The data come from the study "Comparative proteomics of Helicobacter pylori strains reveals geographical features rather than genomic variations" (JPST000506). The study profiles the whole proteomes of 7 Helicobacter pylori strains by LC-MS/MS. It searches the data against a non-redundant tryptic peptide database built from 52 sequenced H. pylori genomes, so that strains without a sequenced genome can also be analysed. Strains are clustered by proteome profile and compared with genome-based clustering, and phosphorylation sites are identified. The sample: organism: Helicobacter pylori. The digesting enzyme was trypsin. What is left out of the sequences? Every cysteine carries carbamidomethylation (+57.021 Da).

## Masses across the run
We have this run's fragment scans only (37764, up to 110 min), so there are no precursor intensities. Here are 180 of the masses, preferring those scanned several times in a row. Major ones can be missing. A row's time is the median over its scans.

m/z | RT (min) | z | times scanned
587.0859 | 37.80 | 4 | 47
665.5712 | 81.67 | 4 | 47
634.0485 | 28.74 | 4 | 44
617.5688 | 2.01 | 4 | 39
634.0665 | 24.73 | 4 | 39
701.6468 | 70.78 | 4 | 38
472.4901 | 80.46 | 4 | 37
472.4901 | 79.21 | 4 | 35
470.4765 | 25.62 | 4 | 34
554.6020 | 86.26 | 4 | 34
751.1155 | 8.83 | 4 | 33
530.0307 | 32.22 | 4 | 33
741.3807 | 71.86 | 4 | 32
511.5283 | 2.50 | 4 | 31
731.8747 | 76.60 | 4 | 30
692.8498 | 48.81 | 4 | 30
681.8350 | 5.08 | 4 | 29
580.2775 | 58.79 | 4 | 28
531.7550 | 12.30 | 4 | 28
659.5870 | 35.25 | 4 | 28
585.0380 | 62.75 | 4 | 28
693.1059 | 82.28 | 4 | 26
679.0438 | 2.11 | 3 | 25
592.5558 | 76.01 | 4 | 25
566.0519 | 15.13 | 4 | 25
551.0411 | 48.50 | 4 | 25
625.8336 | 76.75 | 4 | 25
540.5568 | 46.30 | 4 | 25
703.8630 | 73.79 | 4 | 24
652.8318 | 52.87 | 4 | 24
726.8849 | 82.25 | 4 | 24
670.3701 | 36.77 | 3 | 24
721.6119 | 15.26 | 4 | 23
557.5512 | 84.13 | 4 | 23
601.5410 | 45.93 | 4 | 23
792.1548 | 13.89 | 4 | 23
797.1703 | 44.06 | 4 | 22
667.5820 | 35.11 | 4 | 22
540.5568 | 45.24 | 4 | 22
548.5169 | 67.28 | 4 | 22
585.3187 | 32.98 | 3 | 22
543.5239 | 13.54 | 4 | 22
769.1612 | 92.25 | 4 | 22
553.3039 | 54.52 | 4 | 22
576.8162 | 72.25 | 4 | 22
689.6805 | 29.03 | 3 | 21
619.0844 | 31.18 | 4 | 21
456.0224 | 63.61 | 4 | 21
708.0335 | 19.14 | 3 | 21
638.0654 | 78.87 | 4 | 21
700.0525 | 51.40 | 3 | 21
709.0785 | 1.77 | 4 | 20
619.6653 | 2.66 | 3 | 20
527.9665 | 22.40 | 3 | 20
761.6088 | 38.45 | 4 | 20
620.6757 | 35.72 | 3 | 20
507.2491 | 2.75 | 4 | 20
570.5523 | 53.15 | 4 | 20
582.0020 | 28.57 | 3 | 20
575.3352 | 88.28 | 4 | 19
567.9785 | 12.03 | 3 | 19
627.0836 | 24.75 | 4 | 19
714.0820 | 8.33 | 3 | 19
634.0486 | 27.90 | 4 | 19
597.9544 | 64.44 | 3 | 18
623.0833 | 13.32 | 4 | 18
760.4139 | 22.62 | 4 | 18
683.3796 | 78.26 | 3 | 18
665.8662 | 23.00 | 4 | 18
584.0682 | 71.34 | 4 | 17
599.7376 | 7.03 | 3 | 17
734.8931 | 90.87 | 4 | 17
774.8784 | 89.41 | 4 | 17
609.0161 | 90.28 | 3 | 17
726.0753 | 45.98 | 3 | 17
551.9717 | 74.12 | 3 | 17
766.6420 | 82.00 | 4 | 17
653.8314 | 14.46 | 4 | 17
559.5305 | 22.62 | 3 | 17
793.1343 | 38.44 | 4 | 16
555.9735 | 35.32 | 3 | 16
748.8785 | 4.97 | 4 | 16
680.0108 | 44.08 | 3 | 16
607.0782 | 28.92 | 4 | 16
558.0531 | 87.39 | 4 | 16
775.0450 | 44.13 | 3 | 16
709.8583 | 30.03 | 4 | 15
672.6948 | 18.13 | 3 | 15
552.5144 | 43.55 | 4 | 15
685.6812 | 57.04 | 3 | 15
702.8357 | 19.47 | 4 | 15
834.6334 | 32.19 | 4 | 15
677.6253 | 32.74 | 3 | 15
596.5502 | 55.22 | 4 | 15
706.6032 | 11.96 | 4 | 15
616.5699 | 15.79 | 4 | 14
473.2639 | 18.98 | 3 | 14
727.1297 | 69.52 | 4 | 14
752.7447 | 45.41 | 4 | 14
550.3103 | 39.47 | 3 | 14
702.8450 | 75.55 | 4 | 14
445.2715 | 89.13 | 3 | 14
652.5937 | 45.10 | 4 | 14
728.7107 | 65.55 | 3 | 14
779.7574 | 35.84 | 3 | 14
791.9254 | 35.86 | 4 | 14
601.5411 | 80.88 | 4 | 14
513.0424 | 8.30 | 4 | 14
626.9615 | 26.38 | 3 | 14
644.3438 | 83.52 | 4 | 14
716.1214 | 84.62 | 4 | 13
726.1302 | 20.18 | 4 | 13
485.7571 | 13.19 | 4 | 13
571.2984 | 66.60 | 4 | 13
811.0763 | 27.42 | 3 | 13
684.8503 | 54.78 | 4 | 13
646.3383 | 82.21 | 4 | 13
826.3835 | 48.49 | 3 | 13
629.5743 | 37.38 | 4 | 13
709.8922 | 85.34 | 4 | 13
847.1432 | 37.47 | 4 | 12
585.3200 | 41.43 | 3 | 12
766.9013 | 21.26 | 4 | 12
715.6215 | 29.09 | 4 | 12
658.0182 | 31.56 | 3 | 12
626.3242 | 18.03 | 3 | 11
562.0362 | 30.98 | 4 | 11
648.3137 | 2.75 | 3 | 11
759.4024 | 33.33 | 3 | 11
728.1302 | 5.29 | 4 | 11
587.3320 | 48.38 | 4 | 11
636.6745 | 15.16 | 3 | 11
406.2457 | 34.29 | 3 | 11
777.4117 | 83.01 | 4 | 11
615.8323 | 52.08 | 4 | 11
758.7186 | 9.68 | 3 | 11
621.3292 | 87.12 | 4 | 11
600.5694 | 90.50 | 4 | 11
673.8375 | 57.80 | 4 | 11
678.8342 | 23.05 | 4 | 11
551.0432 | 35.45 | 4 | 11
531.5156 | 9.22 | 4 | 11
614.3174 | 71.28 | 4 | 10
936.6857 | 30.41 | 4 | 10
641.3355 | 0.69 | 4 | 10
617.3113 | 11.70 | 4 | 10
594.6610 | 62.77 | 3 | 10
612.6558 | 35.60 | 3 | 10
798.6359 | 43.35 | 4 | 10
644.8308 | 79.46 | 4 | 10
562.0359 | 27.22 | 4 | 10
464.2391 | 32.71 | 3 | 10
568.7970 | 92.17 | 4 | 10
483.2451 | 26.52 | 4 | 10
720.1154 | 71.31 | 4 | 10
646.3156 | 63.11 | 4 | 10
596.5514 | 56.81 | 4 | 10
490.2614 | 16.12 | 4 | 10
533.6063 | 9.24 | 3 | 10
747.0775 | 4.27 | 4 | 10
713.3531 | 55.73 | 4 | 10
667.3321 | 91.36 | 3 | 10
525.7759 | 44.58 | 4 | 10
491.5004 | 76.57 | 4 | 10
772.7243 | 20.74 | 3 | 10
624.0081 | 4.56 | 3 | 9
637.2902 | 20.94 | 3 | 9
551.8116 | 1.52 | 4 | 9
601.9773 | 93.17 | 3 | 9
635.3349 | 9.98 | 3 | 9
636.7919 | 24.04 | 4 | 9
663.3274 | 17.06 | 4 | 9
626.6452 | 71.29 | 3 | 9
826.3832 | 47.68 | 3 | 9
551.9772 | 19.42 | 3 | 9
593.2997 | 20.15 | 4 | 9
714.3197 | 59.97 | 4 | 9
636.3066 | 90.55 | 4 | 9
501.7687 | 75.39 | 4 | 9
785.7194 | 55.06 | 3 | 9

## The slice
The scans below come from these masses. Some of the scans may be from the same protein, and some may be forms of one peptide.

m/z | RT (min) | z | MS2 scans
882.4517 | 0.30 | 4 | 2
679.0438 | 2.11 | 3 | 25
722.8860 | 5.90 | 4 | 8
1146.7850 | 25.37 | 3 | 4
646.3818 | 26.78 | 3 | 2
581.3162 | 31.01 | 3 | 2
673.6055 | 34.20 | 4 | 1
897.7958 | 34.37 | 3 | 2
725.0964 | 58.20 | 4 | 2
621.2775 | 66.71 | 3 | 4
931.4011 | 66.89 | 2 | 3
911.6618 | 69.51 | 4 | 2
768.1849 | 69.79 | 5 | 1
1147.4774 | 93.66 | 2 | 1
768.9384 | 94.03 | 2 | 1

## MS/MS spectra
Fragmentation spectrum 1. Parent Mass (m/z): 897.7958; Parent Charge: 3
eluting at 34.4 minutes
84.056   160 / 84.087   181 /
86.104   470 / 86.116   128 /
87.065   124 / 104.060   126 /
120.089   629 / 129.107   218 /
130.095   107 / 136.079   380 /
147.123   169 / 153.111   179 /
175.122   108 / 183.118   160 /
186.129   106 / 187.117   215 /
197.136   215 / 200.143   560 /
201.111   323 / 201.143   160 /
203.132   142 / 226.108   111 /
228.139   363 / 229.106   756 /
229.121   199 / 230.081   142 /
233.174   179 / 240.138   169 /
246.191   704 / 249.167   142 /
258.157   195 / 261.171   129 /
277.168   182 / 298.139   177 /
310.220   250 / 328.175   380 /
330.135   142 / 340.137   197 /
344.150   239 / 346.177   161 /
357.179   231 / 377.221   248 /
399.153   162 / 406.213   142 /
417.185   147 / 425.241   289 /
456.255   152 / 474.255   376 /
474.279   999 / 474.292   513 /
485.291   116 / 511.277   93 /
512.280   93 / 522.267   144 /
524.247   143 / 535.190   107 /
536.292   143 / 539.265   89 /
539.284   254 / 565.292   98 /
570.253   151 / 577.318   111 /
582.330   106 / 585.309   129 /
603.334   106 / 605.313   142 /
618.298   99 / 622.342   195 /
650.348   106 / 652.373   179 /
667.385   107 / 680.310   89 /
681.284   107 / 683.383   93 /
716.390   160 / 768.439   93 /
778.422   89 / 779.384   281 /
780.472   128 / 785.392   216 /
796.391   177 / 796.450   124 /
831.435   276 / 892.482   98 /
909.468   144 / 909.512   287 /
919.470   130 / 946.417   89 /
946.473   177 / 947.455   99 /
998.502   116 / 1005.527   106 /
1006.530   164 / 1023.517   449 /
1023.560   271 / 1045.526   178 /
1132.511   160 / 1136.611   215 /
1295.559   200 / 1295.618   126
Marked peaks: 377.22 = y3 | 474.28 = y4 | 716.39 = y6 | 831.44 = y7 | 946.47 = y8 | 1045.53 = y9 | 1295.62 = y11 | 228.14 = b2 | 357.18 = b3 | 582.33 = b5 | 909.51 = b8 | 1023.56 = b9 | 512.28 = b9^2 | 1136.61 = b10 | 585.31 = y5-H2O | 565.29 = b5-NH3 | 892.48 = b8-NH3 | 1005.53 = b9-H2O | 1006.53 = b9-NH3 | 200.14 = a2 | 344.15 = int(DDL) | 425.24 = int(PVLD) | 539.28 = int(PVLDN) | 652.37 = int(PVLDNI) | 136.08 = imm. Y
Hits:
#1 NIEKPVLDNIFLYSVDDLEPMVK: confident, 99%
Source protein: Glutamyl-tRNA reductase (hemA, A0AAW9KNG6)

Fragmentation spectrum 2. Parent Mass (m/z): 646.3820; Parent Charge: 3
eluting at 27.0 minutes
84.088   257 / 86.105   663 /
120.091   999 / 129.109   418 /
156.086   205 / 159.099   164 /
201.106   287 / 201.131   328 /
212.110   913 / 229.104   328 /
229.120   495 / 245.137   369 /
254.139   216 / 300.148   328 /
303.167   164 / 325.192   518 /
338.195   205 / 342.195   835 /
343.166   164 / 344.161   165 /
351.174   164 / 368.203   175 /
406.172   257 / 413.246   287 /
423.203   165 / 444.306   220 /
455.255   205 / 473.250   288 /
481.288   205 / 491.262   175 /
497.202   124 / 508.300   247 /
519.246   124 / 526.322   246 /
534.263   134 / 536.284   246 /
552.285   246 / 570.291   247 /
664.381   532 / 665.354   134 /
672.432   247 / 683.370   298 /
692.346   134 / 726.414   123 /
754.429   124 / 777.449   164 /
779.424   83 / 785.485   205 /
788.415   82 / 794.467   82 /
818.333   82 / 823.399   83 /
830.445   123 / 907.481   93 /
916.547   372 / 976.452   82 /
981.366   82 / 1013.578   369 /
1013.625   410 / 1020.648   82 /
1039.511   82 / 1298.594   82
Marked peaks: 672.43 = y6 | 916.55 = y8 | 1013.63 = y9 | 664.38 = b6 | 777.45 = b7
Hits:
#1 IKPNPNIFPMLLDIAIK: fairly confident, 90%
Source protein: YifB family Mg chelatase-like AAA ATPase (RGC53_02545, A0AAW8XEB4)

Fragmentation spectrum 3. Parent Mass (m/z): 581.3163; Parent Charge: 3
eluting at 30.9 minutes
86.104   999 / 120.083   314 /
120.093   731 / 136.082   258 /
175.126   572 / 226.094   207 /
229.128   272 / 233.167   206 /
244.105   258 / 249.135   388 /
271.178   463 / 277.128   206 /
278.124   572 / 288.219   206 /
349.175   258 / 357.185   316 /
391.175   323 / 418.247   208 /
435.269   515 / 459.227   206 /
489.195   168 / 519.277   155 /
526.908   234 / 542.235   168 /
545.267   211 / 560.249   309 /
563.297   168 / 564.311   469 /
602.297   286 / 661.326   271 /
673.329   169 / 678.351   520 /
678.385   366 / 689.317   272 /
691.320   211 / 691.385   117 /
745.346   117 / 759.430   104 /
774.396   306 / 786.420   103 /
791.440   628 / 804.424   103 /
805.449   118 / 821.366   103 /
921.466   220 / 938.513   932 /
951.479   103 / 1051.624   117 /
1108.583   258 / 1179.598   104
Marked peaks: 435.27 = y3 | 564.31 = y4 | 678.35 = y5 | 791.44 = y6 | 938.51 = y7 | 804.42 = b9 | 951.48 = b10 | 271.18 = y2-NH3 | 418.25 = y3-NH3 | 661.33 = y5-NH3 | 774.40 = y6-NH3 | 921.47 = y7-NH3 | 545.27 = b6-H2O | 673.33 = b8-H2O | 786.42 = b9-H2O | 120.08 = imm. F
Hits:
#1 YGGAITAGLFLNEFIR: fairly confident, 90%
Source protein: Cytosol aminopeptidase (pepA, O25294)

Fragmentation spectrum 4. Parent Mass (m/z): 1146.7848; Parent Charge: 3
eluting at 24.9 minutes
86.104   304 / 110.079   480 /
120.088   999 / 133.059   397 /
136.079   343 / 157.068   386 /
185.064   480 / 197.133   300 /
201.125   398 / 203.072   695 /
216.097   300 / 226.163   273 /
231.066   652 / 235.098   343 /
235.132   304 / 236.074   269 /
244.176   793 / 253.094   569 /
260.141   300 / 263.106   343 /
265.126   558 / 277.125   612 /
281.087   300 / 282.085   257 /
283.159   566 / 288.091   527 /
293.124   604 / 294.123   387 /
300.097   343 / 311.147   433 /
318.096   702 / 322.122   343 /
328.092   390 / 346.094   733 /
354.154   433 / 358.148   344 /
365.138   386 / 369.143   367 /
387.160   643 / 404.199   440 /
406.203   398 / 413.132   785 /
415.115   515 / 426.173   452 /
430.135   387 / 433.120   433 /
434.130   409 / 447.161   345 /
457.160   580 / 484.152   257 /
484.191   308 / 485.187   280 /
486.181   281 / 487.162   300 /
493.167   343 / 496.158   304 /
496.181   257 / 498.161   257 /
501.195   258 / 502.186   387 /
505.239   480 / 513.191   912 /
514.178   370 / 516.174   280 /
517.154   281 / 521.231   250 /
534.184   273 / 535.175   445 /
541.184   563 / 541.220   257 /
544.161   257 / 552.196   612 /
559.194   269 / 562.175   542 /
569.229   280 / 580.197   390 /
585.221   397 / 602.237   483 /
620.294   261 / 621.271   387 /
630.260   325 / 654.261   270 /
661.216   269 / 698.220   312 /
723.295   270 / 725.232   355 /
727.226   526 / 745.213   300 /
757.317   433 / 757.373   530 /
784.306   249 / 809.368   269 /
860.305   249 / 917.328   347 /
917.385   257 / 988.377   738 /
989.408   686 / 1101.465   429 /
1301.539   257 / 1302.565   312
Marked peaks: 404.20 = y3 | 505.24 = y4 | 757.32 = y6 | 1101.47 = y9 | 318.10 = b3 | 433.12 = b4 | 580.20 = b5 | 486.18 = y8-NH3^2 | 415.12 = b4-H2O | 562.18 = b5-H2O | 725.23 = b6-H2O | 552.20 = a5
Hits:
#1 SDDDFYELVGDDDGVFGCMSLIACHDTCPK: tentative, 60%
Source protein: Fumarate reductase iron-sulfur subunit (HK440_01860, A0AAE7AMT6), if the peptide is right

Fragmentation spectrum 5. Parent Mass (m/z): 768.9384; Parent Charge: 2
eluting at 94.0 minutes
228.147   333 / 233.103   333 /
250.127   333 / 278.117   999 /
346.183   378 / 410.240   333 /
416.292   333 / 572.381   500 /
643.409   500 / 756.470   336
Marked peaks: 416.29 = y4 | 572.38 = y6 | 643.41 = y7 | 278.12 = b2
Hits:
#1 YNLYNILAGVLGVK: fairly confident, 90%
Source protein: UDP-N-acetylmuramoyl-L-alanyl-D-glutamate--2,6-diaminopimelate ligase (murE, A0AB73SCB2)

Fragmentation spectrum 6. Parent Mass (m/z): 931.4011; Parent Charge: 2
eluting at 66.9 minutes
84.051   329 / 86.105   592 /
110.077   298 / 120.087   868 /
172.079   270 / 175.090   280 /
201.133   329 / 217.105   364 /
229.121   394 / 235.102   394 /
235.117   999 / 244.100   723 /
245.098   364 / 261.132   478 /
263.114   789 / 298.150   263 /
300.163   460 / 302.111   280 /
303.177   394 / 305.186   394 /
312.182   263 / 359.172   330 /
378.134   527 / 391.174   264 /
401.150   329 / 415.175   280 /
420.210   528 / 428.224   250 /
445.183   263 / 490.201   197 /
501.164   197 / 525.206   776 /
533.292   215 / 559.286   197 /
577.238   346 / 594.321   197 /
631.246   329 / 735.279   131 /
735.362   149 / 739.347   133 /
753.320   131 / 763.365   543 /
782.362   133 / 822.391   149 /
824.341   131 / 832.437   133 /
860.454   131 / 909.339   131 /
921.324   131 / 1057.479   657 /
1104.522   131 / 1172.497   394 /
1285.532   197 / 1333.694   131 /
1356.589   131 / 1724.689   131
Marked peaks: 305.19 = y3 | 420.21 = y4 | 533.29 = y5 | 1057.48 = y9 | 1172.50 = y10
Hits:
#1 DFQDALDFFDDLDASK: fairly confident, 90%
Source protein: DUF262 domain-containing protein (BB406_00515, A0AAE5P0Q0)

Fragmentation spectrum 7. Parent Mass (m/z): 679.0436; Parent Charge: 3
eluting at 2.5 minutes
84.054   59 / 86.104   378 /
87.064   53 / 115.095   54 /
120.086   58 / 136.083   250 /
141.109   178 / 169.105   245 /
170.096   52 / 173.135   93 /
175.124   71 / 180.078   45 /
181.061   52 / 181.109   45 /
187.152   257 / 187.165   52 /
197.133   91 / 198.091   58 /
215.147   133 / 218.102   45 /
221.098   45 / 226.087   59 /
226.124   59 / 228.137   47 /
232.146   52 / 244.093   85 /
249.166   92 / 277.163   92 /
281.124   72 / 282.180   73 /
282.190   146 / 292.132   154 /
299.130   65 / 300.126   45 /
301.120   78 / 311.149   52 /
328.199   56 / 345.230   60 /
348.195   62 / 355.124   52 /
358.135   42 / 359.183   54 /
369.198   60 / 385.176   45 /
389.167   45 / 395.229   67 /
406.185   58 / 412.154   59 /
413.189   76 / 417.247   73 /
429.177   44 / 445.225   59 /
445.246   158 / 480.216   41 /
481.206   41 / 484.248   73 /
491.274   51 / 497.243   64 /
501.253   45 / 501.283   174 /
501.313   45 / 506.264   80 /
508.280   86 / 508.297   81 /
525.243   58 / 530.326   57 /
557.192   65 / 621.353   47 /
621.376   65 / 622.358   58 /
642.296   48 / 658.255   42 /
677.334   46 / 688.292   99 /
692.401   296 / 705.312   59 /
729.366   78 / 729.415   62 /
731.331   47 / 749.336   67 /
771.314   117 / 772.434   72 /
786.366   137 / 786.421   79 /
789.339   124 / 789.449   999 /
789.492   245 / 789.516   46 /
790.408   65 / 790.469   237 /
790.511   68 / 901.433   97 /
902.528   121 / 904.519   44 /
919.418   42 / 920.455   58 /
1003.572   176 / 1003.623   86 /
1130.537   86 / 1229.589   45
Marked peaks: 508.28 = y4 | 692.40 = y6 | 789.45 = y7 | 395.23 = y7^2 | 902.53 = y8 | 1003.57 = y9 | 749.34 = b6 | 328.20 = y3-NH3 | 772.43 = y7-NH3 | 731.33 = b6-H2O | 789.34 = b7-NH3 | 901.43 = b8-H2O | 282.18 = int(LPA)
Hits:
#1 TLYQNEGIITLPALYLGR: fairly confident, 90%
Source protein: Succinyldiaminopimelate transaminase (HG562_03775, A0AAE7PJJ4)

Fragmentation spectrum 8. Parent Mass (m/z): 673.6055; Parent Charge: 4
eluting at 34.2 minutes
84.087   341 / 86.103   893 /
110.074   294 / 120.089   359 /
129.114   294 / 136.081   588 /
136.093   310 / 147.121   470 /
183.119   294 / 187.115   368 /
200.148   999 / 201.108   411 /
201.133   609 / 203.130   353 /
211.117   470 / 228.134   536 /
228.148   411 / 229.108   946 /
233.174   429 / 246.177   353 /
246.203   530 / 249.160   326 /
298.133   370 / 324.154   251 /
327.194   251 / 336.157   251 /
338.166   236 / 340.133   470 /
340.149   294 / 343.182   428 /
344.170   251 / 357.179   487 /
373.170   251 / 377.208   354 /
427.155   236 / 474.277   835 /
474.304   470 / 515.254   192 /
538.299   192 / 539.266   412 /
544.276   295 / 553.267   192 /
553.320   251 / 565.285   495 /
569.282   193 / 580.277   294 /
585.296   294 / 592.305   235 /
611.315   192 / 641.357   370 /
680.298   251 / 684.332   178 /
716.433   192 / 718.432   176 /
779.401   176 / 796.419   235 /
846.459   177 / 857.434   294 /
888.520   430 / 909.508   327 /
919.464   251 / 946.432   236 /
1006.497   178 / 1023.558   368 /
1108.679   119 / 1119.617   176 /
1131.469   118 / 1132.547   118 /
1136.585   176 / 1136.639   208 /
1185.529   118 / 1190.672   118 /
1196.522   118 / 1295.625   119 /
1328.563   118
Same neutral mass as scan 1, in a different charge state and at about the same time. The peaks in common include scan 1's b2, b3, b8, b9, y4 and y11.
Marked peaks: 474.28 = y4 | 1132.55 = y10 | 1295.63 = y11 | 228.13 = b2 | 357.18 = b3 | 909.51 = b8 | 1023.56 = b9 | 1136.64 = b10 | 340.15 = b3-NH3 | 1119.62 = b10-NH3
Hits:
#1 NIEKPVLDNIFLYSVDDLEPMVK: fairly confident, 90%
Source protein: Glutamyl-tRNA reductase (hemA, A0AAW9KNG6)

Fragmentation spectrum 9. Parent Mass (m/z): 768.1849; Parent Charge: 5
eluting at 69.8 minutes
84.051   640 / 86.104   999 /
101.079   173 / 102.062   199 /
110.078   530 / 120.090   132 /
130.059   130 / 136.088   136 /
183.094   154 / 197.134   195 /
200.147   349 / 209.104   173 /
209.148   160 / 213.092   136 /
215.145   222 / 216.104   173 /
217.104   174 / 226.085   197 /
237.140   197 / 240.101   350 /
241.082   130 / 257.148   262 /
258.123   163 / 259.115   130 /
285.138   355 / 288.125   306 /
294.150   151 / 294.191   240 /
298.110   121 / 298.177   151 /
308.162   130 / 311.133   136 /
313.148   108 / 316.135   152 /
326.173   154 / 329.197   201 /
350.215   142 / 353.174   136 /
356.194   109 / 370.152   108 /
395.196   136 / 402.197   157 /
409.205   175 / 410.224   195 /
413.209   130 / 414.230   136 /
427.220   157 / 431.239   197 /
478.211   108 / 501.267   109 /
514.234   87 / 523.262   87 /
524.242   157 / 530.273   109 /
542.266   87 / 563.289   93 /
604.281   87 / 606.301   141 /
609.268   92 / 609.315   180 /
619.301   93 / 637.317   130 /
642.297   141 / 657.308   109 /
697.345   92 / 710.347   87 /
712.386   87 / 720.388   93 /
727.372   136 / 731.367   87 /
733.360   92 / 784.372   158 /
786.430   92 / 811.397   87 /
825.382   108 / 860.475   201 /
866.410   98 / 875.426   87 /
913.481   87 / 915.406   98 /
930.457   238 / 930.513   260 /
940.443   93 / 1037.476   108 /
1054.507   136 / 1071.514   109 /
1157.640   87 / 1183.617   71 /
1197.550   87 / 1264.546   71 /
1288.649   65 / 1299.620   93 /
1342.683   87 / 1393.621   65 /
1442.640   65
Marked peaks: 431.24 = y3 | 930.51 = y8 | 1157.64 = y10 | 213.09 = b2 | 326.17 = b3 | 427.22 = b4 | 257.15 = y4-NH3^2 | 913.48 = y8-NH3 | 308.16 = b3-H2O | 409.21 = b4-H2O | 523.26 = b5-H2O | 524.24 = b5-NH3 | 637.32 = b6-NH3 | 866.41 = b8-NH3 | 298.18 = a3
Hits:
#1 (pyro)-QTITNLDNSIAHFGTQEQQIEQAENIADTLVHFK: tentative, 60%
Source protein: BabB-adhesin (E5FPV3), if the peptide is right

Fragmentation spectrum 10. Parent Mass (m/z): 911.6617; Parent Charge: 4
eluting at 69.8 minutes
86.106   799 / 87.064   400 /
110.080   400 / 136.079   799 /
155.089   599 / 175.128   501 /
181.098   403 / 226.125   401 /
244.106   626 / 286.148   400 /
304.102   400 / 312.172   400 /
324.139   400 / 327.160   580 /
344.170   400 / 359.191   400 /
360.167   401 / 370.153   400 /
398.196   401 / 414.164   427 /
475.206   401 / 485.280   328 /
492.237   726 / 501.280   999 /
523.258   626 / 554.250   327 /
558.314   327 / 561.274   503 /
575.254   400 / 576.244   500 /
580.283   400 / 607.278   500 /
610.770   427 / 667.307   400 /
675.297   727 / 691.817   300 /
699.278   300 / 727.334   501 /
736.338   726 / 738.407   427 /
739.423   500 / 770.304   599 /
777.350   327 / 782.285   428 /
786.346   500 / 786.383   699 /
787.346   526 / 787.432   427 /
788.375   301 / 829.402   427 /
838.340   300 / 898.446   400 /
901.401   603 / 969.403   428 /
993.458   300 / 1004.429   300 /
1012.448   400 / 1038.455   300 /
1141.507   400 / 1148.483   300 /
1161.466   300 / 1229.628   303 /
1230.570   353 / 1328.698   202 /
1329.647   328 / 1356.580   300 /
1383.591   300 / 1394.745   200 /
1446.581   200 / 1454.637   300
Marked peaks: 492.24 = y3 | 607.28 = y4 | 1012.45 = y7 | 1141.51 = y8 | 1356.58 = y10 | 901.40 = y23^3 | 736.34 = b13^2 | 344.17 = y2-NH3 | 475.21 = y3-NH3 | 1230.57 = y21-H2O^2 | 575.25 = b10-NH3^2 | 610.77 = b11-NH3^2 | 1383.59 = b12-NH3 | 691.82 = b12-H2O^2 | 1454.64 = b13-NH3 | 727.33 = b13-H2O^2 | 777.35 = b14-NH3^2 | 359.19 = int(SISA)
Hits:
#1 QAYEEALHSHAYAVMVESISANTEEIYDMWR: tentative, 60%
Source protein: Ribonucleoside-diphosphate reductase subunit beta (nrdB, P55983), if the peptide is right

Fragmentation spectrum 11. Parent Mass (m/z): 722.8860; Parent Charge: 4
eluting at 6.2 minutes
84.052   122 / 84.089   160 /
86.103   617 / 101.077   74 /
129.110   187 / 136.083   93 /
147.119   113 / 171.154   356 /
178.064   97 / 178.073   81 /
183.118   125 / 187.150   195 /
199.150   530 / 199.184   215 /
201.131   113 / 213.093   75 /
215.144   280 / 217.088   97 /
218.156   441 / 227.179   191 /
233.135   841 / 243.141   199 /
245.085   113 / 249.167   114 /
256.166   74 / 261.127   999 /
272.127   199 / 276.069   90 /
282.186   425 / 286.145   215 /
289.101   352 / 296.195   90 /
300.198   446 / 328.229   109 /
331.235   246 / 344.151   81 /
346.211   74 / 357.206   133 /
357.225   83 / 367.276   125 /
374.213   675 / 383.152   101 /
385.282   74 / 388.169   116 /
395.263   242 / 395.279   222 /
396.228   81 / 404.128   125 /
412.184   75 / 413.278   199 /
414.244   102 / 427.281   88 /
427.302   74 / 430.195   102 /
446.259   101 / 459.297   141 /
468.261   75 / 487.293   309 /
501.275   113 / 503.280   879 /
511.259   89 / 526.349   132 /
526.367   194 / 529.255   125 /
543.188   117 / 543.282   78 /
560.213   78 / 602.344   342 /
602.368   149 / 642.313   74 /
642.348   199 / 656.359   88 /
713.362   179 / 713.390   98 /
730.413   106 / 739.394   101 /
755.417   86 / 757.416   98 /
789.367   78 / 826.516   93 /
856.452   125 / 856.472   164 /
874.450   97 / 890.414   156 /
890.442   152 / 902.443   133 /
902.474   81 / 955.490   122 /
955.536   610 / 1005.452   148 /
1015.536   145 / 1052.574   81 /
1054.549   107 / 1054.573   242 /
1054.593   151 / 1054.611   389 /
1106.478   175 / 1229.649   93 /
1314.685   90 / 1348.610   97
Marked peaks: 331.24 = y3 | 446.26 = y4 | 503.28 = y5 | 602.34 = y6 | 730.41 = y7 | 890.44 = y8 | 1005.45 = y9 | 413.28 = b4 | 526.37 = b5 | 826.52 = b8 | 955.54 = b9 | 1054.61 = b10 | 243.14 = y5-H2O^2 | 713.39 = y7-NH3 | 1229.65 = y22-H2O^2 | 282.19 = b3-H2O | 395.26 = b4-H2O | 385.28 = a4 | 430.20 = int(GKDE) | 487.29 = int(PYLI)
Hits:
#1 VVTLIGKDEVPYLILETDCQVGDIAK: fairly confident, 90%
Source protein: Uncharacterized protein (HG562_05715, A0AAE7TRD6)

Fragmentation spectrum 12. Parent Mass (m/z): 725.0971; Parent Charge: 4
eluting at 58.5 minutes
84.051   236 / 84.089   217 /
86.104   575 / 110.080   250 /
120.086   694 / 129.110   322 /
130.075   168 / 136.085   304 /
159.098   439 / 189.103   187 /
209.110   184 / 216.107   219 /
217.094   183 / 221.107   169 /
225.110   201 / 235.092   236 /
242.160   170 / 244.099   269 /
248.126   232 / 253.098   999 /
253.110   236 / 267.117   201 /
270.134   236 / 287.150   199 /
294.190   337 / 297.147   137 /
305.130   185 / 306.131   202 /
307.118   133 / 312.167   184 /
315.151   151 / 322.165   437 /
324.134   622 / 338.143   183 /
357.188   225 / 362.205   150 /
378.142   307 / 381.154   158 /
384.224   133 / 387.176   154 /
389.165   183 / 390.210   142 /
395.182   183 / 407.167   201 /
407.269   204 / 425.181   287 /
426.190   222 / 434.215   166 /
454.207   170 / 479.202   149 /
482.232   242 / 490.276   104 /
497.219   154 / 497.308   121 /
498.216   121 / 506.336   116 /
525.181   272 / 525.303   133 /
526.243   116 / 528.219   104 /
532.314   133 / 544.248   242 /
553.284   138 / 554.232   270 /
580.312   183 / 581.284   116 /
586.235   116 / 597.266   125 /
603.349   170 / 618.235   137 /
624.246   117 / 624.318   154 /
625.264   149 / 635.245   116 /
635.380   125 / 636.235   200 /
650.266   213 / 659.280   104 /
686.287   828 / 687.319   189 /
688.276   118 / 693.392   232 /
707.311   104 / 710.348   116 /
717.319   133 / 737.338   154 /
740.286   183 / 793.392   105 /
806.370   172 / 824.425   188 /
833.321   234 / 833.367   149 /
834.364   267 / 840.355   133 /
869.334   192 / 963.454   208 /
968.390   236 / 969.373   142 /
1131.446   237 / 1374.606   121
Marked peaks: no assignments
Hits: none found

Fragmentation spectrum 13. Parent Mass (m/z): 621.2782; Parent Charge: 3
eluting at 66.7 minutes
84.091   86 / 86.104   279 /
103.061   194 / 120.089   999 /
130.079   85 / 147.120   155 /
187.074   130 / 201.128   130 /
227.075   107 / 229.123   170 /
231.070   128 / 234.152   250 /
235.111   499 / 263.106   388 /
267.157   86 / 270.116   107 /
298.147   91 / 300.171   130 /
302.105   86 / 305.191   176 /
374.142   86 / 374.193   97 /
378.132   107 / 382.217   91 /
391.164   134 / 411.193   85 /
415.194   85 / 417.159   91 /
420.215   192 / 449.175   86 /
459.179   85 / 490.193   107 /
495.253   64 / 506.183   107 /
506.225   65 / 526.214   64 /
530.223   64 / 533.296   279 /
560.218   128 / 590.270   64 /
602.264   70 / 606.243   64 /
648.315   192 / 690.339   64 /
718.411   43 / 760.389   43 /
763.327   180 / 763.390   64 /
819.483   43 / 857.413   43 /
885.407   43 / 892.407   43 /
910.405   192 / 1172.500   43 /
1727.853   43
Same neutral mass as scan 6, in a different charge state and at about the same time. The peaks in common include that scan's y4, y5 and y10.
Marked peaks: 420.22 = y4 | 533.30 = y5 | 648.32 = y6 | 910.41 = y8 | 1172.50 = y10 | 263.11 = b2 | 391.16 = b3 | 506.18 = b4 | 892.41 = y8-H2O | 235.11 = a2 | 378.13 = int(FDD)
Hits:
#1 DFQDALDFFDDLDASK: confident, 99%
Source protein: DUF262 domain-containing protein (BB406_00515, A0AAE5P0Q0)

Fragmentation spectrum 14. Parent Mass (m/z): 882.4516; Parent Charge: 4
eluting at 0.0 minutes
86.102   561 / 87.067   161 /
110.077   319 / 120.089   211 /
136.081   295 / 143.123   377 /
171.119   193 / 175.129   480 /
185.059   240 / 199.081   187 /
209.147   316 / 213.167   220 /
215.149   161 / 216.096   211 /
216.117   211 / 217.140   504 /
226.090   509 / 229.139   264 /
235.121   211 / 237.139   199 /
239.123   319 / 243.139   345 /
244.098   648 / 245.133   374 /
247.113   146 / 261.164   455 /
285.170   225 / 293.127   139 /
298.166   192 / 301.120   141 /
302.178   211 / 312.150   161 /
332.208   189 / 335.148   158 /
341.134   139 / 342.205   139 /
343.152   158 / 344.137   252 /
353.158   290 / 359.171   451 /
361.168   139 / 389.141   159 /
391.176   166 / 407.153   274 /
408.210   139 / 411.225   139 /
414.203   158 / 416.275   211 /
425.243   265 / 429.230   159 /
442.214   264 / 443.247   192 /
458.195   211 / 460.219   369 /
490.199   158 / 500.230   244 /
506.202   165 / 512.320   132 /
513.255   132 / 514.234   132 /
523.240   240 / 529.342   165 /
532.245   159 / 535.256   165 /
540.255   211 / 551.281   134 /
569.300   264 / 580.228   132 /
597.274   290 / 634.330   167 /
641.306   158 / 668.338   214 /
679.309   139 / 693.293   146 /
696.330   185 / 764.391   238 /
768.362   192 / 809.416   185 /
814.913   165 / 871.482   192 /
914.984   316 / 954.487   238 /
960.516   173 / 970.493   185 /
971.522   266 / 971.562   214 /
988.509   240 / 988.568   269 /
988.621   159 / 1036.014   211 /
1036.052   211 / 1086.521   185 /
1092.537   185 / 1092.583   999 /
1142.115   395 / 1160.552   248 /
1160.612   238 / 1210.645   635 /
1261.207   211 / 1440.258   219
Marked peaks: 529.34 = y5 | 988.57 = y9 | 1160.61 = y11 | 871.48 = y16^2 | 914.98 = y17^2 | 971.52 = y18^2 | 1036.05 = y19^2 | 1092.58 = y20^2 | 1142.12 = y21^2 | 1210.65 = y22^2 | 1440.26 = y26^2 | 960.52 = y26^3 | 414.20 = b4 | 512.32 = y5-NH3
Hits:
#1 GLNEYAPFNTHVLEISLTPNRGDCLSVLGIAR: fairly confident, 90%
Source protein: Phenylalanine--tRNA ligase beta subunit (pheT, A0A7K1P1N4)

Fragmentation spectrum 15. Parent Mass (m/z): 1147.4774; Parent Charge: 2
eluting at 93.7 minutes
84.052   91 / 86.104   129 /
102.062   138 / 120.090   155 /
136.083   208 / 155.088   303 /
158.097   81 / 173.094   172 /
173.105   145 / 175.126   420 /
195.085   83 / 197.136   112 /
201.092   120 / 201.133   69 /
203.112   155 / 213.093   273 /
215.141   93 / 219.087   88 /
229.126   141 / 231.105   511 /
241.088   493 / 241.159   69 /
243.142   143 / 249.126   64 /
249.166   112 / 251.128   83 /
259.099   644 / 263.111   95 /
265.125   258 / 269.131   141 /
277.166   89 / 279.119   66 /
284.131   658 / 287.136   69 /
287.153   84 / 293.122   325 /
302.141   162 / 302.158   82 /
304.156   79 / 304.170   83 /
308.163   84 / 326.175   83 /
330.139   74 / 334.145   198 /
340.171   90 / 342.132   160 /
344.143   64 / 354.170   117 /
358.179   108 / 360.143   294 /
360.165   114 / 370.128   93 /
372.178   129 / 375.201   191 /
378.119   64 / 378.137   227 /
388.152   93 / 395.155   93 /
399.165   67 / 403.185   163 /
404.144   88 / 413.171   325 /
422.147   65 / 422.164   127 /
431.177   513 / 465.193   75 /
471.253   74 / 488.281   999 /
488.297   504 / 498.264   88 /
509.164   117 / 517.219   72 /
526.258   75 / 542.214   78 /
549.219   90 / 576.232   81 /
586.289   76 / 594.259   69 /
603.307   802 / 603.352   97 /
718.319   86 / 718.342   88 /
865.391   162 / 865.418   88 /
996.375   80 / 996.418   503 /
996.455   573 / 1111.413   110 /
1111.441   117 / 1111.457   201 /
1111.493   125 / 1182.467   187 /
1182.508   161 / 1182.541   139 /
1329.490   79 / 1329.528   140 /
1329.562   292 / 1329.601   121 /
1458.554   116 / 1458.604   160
Marked peaks: 304.16 = y2 | 375.20 = y3 | 488.28 = y4 | 603.31 = y5 | 718.34 = y6 | 865.42 = y7 | 996.46 = y8 | 1111.46 = y9 | 1182.51 = y10 | 1329.56 = y11 | 1458.60 = y12 | 173.09 = b2 | 302.14 = b3 | 431.18 = b4 | 287.14 = y2-NH3 | 358.18 = y3-NH3 | 471.25 = y4-NH3 | 586.29 = y5-NH3 | 413.17 = b4-H2O | 526.26 = b5-H2O | 403.19 = a4 | 344.14 = int(DDL) | 372.18 = int(EEI)
Hits:
#1 ATEEIYEEFADMFDDLAER: confident, 99%
Source protein: DNA protection during starvation protein (dps, P43313)

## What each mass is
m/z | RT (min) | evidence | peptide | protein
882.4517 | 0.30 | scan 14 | GLNEYAPFNTHVLEISLTPNRGDCLSVLGIAR | pheT
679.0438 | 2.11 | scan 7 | TLYQNEGIITLPALYLGR | Succinyldiaminopimelate transaminase (A0AAE7PJJ4)
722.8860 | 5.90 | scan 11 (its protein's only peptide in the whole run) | VVTLIGKDEVPYLILETDCQVGDIAK | Uncharacterized protein (A0AAE7TRD6) (rests on one peptide)
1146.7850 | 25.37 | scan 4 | SDDDFYELVGDDDGVFGCMSLIACHDTCPK (uncertain) | Fumarate reductase iron-sulfur subunit (A0AAE7AMT6), if the peptide is right
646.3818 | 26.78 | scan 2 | IKPNPNIFPMLLDIAIK | YifB family Mg chelatase-like AAA ATPase (A0AAW8XEB4)
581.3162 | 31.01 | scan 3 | YGGAITAGLFLNEFIR | pepA
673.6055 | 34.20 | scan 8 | NIEKPVLDNIFLYSVDDLEPMVK | hemA
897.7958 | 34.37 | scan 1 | NIEKPVLDNIFLYSVDDLEPMVK | hemA
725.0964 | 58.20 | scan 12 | unassigned | -
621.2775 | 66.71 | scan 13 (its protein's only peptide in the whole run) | DFQDALDFFDDLDASK | DUF262 domain-containing protein (A0AAE5P0Q0) (rests on one peptide)
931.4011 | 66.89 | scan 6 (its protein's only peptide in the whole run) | DFQDALDFFDDLDASK | DUF262 domain-containing protein (A0AAE5P0Q0) (rests on one peptide)
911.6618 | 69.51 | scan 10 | QAYEEALHSHAYAVMVESISANTEEIYDMWR (uncertain) | nrdB, if the peptide is right
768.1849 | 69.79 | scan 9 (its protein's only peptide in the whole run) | (pyro)-QTITNLDNSIAHFGTQEQQIEQAENIADTLVHFK (uncertain) | BabB-adhesin (E5FPV3), if the peptide is right (rests on one peptide)
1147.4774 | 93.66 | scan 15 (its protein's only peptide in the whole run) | ATEEIYEEFADMFDDLAER | dps (rests on one peptide)
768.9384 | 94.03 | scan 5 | YNLYNILAGVLGVK | murE